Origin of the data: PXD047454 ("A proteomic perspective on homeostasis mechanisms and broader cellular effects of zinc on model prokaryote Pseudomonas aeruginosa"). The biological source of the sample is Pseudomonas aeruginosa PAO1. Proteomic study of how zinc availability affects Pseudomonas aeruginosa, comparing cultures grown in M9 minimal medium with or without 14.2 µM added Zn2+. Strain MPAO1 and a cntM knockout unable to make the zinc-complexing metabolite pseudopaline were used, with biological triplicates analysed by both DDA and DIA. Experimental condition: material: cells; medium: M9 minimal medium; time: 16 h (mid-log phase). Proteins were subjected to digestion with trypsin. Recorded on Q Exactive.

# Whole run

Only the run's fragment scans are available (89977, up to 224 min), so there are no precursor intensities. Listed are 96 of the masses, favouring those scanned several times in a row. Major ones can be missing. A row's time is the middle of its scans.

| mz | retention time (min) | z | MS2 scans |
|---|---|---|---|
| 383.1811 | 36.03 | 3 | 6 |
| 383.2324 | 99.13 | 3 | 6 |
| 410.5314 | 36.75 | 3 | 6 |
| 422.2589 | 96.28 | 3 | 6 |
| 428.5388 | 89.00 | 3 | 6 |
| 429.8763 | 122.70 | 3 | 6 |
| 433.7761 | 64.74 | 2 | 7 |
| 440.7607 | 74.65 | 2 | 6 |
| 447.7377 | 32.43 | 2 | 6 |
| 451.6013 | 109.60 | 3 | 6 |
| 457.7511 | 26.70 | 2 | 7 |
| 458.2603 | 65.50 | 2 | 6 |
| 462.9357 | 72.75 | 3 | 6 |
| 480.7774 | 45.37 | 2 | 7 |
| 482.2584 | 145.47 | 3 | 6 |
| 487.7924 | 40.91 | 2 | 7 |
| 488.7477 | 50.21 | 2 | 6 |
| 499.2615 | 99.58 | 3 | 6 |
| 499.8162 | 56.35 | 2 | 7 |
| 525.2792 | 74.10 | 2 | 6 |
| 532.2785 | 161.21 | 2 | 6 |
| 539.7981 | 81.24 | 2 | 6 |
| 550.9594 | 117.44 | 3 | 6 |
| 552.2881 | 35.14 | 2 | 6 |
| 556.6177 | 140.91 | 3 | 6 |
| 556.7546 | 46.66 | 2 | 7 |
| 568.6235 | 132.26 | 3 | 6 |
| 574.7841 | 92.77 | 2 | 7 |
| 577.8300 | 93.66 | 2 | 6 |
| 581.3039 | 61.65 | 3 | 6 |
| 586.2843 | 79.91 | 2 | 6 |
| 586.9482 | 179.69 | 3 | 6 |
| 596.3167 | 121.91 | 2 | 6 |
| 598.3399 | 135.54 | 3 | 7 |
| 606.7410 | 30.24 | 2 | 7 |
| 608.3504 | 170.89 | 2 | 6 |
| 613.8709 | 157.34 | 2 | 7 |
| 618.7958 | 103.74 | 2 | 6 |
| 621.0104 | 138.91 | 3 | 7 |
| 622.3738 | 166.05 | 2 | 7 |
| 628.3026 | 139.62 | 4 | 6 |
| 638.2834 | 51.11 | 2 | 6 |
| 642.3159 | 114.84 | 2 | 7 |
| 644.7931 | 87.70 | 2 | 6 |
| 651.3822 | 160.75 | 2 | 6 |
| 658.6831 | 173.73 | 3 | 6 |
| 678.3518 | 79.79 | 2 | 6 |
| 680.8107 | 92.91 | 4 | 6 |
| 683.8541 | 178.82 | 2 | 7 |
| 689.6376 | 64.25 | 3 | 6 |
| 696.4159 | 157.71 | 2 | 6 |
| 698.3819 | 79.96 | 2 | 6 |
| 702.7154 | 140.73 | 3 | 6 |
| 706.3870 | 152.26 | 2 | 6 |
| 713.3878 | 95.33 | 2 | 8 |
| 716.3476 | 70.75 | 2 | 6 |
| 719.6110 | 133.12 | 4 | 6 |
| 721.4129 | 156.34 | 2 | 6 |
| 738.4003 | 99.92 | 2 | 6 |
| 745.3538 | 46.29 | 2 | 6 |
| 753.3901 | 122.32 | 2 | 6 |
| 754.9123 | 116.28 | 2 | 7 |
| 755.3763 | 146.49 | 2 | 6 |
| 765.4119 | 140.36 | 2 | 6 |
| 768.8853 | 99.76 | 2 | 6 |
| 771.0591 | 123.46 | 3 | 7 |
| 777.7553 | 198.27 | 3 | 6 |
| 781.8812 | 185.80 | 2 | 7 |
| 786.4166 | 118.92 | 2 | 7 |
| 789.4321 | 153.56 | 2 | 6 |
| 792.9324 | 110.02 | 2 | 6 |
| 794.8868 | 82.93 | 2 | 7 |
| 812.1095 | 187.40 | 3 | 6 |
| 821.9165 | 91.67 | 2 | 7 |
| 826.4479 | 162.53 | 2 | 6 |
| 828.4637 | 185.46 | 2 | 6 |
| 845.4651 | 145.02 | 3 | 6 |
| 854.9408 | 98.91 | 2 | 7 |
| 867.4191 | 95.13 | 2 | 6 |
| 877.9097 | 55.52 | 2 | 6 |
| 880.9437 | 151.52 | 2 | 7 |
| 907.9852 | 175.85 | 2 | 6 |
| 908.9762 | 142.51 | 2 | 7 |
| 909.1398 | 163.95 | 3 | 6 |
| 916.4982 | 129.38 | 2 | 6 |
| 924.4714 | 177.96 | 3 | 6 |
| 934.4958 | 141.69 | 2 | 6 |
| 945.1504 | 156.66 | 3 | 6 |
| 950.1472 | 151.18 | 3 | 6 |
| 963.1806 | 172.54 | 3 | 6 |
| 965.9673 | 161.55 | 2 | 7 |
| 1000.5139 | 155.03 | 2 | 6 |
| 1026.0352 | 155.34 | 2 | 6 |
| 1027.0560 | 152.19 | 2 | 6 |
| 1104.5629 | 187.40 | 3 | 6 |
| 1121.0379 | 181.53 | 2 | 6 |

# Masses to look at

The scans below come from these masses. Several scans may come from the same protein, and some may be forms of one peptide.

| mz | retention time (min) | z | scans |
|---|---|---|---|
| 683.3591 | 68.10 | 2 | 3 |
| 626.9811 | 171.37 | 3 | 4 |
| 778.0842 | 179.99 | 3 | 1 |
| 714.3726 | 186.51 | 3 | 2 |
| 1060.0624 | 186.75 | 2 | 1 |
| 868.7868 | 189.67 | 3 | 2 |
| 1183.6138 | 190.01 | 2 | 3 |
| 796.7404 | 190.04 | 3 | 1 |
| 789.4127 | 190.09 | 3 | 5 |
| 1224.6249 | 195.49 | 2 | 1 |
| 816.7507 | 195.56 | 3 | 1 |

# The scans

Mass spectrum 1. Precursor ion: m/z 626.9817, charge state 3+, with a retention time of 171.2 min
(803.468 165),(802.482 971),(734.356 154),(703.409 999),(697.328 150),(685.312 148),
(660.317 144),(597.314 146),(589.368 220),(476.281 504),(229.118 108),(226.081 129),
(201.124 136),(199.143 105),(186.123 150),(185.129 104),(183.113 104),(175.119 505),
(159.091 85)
Top hit: FC[+57.0215]GAEGLENVVNLSTLR, 0.90
Annotation:
ion	m/z
y1	175.119
internal LS-H2O	183.113
y3-H2O^2	186.123
internal VV	199.143
internal LS	201.124
y4	476.281
y5	589.368
y6	703.409
y7	802.482

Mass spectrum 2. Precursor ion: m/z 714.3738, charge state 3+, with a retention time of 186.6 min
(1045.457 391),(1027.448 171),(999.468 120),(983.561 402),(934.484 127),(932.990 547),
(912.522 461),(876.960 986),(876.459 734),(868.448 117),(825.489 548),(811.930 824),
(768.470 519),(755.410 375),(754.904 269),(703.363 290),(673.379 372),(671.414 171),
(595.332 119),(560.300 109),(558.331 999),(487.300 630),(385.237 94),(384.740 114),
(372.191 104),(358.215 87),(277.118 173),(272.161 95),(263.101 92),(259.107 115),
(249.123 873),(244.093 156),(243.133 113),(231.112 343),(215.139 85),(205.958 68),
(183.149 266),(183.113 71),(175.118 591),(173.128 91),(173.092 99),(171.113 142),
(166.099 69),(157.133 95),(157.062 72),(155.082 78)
Top hit: not identified

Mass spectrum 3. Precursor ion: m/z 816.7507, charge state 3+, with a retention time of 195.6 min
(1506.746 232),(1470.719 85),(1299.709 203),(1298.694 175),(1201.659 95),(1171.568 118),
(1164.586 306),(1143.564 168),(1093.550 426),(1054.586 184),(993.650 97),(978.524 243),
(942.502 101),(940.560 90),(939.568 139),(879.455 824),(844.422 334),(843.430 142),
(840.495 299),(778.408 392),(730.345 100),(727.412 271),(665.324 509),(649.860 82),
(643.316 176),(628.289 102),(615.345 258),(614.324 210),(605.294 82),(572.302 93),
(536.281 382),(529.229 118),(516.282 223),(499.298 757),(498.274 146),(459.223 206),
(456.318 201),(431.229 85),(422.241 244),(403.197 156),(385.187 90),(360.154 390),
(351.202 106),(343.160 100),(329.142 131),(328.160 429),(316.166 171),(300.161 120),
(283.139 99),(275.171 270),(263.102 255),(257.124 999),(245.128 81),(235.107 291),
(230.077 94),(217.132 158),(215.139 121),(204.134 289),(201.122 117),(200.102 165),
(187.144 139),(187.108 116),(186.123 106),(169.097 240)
Top hit: GAQAPAFSLVGGDLADVTLENFAGK, 0.99
Annotation:
ion	m/z
internal AP	169.097
y2-H2O	186.123
y2-NH3	187.108
internal TL-CO	187.144
internal AQ	200.102
internal SL	201.122
y2	204.134
internal TL	215.139
internal GGD	230.077
internal FS	235.107
b3	257.124
y3	275.171
internal PAF	316.166
b4	328.160
internal GGDL	343.160
internal PAFS	403.197
y4	422.241
y8-H2O^2	431.229
internal PAFSL	516.282
y5	536.281
internal PAFSLV	615.345
b7	643.316
y6	665.324
b8	730.345
y7	778.408
b9	843.430
y8	879.455
b10	942.502
y9	978.524
y10	1093.550
y11	1164.586
b13	1171.568
b16	1470.719
y15	1506.746
Likely co-fragmented peptide: DFAPFDVILDPVGAR/2 at m/z 816.43, with b2 263.102, y5 499.298, y6 614.324, y7 727.412, y8 840.495, y10 1054.586, y11 1201.659

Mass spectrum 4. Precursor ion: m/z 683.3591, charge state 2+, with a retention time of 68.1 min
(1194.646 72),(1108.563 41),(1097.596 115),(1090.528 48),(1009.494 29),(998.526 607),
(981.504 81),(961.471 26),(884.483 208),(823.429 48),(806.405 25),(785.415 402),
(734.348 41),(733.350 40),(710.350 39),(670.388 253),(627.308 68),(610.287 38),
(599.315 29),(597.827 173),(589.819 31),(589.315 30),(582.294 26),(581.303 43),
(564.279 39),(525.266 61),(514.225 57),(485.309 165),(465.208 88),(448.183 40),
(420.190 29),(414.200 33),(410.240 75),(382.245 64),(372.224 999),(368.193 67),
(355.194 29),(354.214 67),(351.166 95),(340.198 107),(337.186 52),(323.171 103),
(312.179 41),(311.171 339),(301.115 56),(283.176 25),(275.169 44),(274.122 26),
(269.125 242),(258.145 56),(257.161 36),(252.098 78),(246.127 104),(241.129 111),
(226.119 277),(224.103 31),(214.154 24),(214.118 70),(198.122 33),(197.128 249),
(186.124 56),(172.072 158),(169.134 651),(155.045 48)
Top hit: GNPVNVDGQLPQK, 0.99
Annotation:
ion	m/z
b2-NH3	155.045
internal PV-CO	169.134
b2	172.072
internal VN-CO	186.124
internal PV	197.128
internal PQ-CO	198.122
internal VN	214.118
internal PQ	226.119
a3	241.129
b3-NH3	252.098
y2-H2O	257.161
y2-NH3	258.145
b3	269.125
y2	275.169
internal DGQ	301.115
internal NPV	311.171
a4	340.198
b4-NH3	351.166
y3-H2O	354.214
y3-NH3	355.194
b4	368.193
y3	372.224
internal PVNV	410.240
internal DGQL	414.200
b5-NH3	465.208
y4	485.309
internal PVNVD	525.266
b6-NH3	564.279
b6	581.303
y11-NH3^2	589.315
y11-NH3^2 M+1	589.819
y11^2	597.827
y6	670.388
y7	785.415
y8	884.483
y9-NH3	981.504
y9	998.526
y10	1097.596
y11	1194.646

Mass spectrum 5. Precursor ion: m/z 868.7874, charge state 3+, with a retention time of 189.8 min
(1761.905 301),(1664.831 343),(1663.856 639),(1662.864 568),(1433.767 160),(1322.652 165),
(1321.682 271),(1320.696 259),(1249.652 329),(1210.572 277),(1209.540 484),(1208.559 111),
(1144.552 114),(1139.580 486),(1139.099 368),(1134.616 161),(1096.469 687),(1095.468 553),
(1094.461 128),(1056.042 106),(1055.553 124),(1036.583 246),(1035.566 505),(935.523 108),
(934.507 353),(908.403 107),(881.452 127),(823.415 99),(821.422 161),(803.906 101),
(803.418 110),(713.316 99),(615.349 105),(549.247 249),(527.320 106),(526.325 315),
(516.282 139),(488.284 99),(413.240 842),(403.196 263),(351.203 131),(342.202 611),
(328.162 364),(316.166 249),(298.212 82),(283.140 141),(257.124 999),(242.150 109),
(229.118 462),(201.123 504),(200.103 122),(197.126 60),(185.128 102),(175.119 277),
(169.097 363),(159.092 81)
Compared with scan 3, this peptide measures about 156.11 Da heavier. Shared peaks include scan 3's b3 and b4. Moved by the same mass: that scan's y6 to 821.422 (y7 here), y7 to 934.507 (y8 here), y8 to 1035.566 (y9 here), y9 to 1134.616 (y10 here), y10 to 1249.652 (y11 here).
Top hit: GAQAPAFSLVGGDLADVTLENFAGKR, 0.99
Annotation:
ion	m/z
y1	175.119
b3	257.124
internal PAF	316.166
b4	328.162
internal PAFS	403.196
internal PAFSL	516.282
internal PAFSLV	615.349
b8-NH3	713.316
y15^2	803.418
y7	821.422
y16-NH3^2	823.415
y17^2	881.452
y8	934.507
y9	1035.566
y10	1134.616
y22^2	1139.099
y11	1249.652
y12	1320.696
y13	1433.767
y16	1662.864
y16 M+1	1663.856
y17	1761.905

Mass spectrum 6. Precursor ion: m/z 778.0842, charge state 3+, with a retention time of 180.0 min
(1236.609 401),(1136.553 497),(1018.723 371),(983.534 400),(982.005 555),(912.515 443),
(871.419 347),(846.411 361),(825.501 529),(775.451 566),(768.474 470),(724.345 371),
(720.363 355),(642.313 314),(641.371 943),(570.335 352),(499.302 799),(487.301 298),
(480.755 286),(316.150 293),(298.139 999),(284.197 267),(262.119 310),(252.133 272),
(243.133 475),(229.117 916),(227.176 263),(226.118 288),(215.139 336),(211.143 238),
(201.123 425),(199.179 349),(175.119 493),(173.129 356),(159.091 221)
Top hit: GREFLENYGVAIASGPLAGLAAR, 0.90
Annotation:
ion	m/z
y1	175.119
y5	487.301
y8	768.474
y9	825.501
b7	846.411
y10	912.515
b11	1236.609
Likely co-fragmented peptide: LDSLFNFVDFHQDDAAPAGVR/3 at m/z 778.71, with b2 229.117, b3 316.150, y5 499.302, y6 570.335, y7 641.371, y11 1136.553

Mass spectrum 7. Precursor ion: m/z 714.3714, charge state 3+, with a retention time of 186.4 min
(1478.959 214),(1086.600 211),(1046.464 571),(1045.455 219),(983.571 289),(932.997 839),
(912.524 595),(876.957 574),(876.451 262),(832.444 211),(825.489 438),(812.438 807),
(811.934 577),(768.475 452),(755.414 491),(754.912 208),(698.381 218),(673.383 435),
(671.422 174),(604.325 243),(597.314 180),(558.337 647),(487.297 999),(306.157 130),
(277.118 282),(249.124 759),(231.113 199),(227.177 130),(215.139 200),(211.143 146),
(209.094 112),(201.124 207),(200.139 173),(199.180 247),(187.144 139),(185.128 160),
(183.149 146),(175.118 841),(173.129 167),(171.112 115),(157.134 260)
Top hit: no confident match

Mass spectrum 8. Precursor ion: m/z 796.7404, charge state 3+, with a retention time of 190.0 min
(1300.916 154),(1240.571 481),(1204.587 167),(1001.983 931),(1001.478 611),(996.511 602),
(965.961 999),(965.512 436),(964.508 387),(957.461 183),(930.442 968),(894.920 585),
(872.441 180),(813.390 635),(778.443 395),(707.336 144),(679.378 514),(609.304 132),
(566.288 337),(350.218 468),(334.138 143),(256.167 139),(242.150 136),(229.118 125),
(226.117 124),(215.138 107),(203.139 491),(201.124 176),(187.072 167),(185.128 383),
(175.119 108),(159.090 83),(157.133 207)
Top hit: VLHSELVGEIADEPNYAAALAAL with a sodium ion in place of a proton (+21.982 Da) (unlocalised), 0.90
Annotation:
ion	m/z
y2-H2O	185.128
internal GE	187.072
y2	203.139
y3-H2O	256.167
b3	350.218
b5	566.288
b6	679.378
b7	778.443
b15^2	813.390
b16^2	894.920
b17^2	930.442
b9	964.508
b9 M+1	965.512
b18^2	965.961
b19^2	1001.478
b19^2 M+1	1001.983
y12	1240.571

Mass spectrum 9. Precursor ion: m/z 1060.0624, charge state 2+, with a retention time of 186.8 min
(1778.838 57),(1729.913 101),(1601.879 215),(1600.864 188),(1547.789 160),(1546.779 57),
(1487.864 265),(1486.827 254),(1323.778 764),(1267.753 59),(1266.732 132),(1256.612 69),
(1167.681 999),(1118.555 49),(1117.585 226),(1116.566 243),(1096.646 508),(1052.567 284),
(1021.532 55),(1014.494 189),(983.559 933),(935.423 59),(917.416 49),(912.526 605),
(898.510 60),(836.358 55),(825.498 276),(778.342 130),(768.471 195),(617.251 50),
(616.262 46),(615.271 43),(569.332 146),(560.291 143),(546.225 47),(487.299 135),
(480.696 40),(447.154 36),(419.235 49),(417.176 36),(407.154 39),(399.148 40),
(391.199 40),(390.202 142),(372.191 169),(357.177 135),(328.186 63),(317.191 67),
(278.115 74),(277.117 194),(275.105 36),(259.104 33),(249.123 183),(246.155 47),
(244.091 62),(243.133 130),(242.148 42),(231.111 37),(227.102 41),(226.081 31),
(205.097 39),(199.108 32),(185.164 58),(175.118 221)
Relative to scan 6, this peptide measures about 213.12 Da lighter. The peaks in common include scan 6's y1, y5, y8, y9 and y10.
Top hit: EFLENYGVAIASGPLAGLAAR, 0.99
Annotation:
ion	m/z
y1	175.118
internal EN-H2O	226.081
internal LAG	242.148
internal LE	243.133
internal EN	244.091
y2	246.155
a2	249.123
b2-H2O	259.104
b2	277.117
y3	317.191
internal LEN	357.177
b3-H2O	372.191
b3	390.202
internal YGVA	391.199
internal ENY	407.154
y5	487.299
b5-H2O	615.271
b5-NH3	616.262
y8	768.471
b6-H2O	778.342
y9	825.498
b7-NH3	836.358
y10	912.526
b8-NH3	935.423
y11	983.559
y12	1096.646
b10-H2O	1118.555
y13	1167.681
y14	1266.732
y15	1323.778
y16	1486.827
y17	1600.864
y17 M+1	1601.879
y18	1729.913

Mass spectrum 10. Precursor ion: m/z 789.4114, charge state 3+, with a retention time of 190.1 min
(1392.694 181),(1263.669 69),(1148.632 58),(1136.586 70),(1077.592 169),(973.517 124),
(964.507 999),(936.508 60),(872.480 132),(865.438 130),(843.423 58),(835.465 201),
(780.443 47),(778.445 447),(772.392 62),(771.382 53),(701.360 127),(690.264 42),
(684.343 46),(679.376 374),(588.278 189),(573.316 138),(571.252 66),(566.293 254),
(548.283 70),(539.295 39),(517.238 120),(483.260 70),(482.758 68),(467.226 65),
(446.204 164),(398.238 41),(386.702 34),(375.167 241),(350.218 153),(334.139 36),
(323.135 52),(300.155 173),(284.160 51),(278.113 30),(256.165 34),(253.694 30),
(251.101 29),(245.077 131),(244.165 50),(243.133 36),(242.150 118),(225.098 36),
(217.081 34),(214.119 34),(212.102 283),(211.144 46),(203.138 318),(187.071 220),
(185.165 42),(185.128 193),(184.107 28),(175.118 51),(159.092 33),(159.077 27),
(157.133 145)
Against scan 8, the neutral mass is about 21.99 Da lighter. Recurring here: that scan's b3, b5, b6, b7, b9 and y2.
Top hit: VLHSELVGEIADEPNYAAALAAL, 0.99
Annotation:
ion	m/z
internal GE-CO	159.077
internal PN-CO	184.107
y2-H2O	185.128
a2	185.165
internal GE	187.071
y2	203.138
internal PN	212.102
internal AAA	214.119
internal SE	217.081
internal HS	225.098
internal EL	243.133
internal DE	245.077
y3-H2O	256.165
internal NY	278.113
internal GEI	300.155
b3	350.218
internal PNY	375.167
internal PNYA	446.204
internal LHSE	467.226
b9^2	482.758
b9^2 M+1	483.260
internal PNYAA	517.238
b10^2	539.295
b5-H2O	548.283
b5	566.293
internal PNYAAA	588.278
b6	679.376
b7	778.445
b8	835.465
a9	936.508
b9	964.507
b10	1077.592
b11	1148.632
b13	1392.694

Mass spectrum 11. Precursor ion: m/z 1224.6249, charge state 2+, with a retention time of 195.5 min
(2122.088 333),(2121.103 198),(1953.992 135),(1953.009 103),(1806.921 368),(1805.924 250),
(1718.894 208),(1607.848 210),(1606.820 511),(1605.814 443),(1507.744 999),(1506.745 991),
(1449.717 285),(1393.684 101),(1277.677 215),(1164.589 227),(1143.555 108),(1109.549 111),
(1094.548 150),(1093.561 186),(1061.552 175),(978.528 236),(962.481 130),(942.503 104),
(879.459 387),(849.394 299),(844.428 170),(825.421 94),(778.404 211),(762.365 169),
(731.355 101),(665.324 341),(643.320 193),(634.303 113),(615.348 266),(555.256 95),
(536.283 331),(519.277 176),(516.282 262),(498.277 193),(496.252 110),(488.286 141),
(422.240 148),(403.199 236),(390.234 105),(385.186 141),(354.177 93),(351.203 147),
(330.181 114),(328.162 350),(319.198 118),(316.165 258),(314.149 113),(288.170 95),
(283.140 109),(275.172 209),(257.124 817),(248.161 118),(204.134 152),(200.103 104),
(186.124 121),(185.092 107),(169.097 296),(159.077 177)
The same neutral mass as scan 3, in a different charge state and at about the same time. The peaks in common include scan 3's y5, y6, y7, y8, y9, y10, y11 and y15.
Top hit: GAQAPAFSLVGGDLADVTLENFAGK, 0.99
Annotation:
ion	m/z
internal AP	169.097
y2-H2O	186.124
internal AQ	200.103
y2	204.134
b3	257.124
y3	275.172
internal PAF	316.165
b4	328.162
internal PAFS	403.199
y4	422.240
b6	496.252
internal PAFSL	516.282
y5	536.283
internal PAFSLV	615.348
b7	643.320
y6	665.324
y7	778.404
b9-H2O	825.421
y8	879.459
b10	942.503
y9	978.528
y10	1093.561
y11	1164.589
y12	1277.677
y14	1449.717
y15	1506.745
y15 M+1	1507.744
y16	1605.814
y16 M+1	1606.820
y17	1718.894
y18	1805.924
y18 M+1	1806.921
y19	1953.009
y21	2121.103
y21 M+1	2122.088

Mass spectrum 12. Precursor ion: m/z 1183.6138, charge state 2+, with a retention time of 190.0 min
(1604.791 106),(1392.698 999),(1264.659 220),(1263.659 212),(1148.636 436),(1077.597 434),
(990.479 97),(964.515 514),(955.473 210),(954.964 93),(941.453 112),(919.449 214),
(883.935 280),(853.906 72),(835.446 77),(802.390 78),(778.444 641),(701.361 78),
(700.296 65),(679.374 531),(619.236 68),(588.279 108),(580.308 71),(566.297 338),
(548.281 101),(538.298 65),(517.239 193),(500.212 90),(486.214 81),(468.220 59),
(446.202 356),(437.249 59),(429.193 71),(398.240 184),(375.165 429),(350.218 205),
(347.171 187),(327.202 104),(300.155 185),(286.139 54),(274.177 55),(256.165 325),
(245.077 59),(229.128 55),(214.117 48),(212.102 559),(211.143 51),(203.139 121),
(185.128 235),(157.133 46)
The same neutral mass as scan 10, in a different charge state and at about the same time. Recurring here: scan 10's b5, b6, b7, b9, b10, b11, b13 and y2.
Top hit: VLHSELVGEIADEPNYAAALAAL, 0.99
Annotation:
ion	m/z
y2-H2O	185.128
y2	203.139
internal PN	212.102
internal AAA	214.117
internal DE	245.077
y3-H2O	256.165
y3	274.177
internal VGE	286.139
internal GEI	300.155
internal AAAL	327.202
b3	350.218
internal PNY	375.165
b4	437.249
internal PNYA	446.202
internal PNYAA	517.239
a5	538.298
b5-H2O	548.281
b5	566.297
internal PNYAAA	588.279
b6	679.374
b7	778.444
b15^2	802.390
b16^2	883.935
b17^2	919.449
b18^2	954.964
b18^2 M+1	955.473
b9	964.515
b19^2	990.479
b10	1077.597
b11	1148.636
b12	1263.659
b12 M+1	1264.659
b13	1392.698

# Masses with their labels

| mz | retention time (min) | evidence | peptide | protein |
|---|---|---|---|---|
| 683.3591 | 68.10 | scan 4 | GNPVNVDGQLPQK | tpx |
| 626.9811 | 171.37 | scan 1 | FC[+57.0215]GAEGLENVVNLSTLR | tpx |
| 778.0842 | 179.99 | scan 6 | GREFLENYGVAIASGPLAGLAAR | tpx |
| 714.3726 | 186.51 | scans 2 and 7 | unlabelled | - |
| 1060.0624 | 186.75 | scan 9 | EFLENYGVAIASGPLAGLAAR | tpx |
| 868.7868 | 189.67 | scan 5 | GAQAPAFSLVGGDLADVTLENFAGKR | tpx |
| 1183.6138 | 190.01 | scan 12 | VLHSELVGEIADEPNYAAALAAL | tpx |
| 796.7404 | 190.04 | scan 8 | VLHSELVGEIADEPNYAAALAAL with a sodium ion in place of a proton (+21.982 Da); the site is not settled | tpx |
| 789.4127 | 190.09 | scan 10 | VLHSELVGEIADEPNYAAALAAL | tpx |
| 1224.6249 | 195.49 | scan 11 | GAQAPAFSLVGGDLADVTLENFAGK | tpx |
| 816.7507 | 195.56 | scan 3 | GAQAPAFSLVGGDLADVTLENFAGK | tpx |

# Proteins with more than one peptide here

- Scans 1, 3, 4, 5, 6, 8, 9, 10, 11 and 12: 7 peptides of Thiol peroxidase (tpx, P57668). These scans cover residues 8-46, 93-132 and 143-165 of its 165 residues.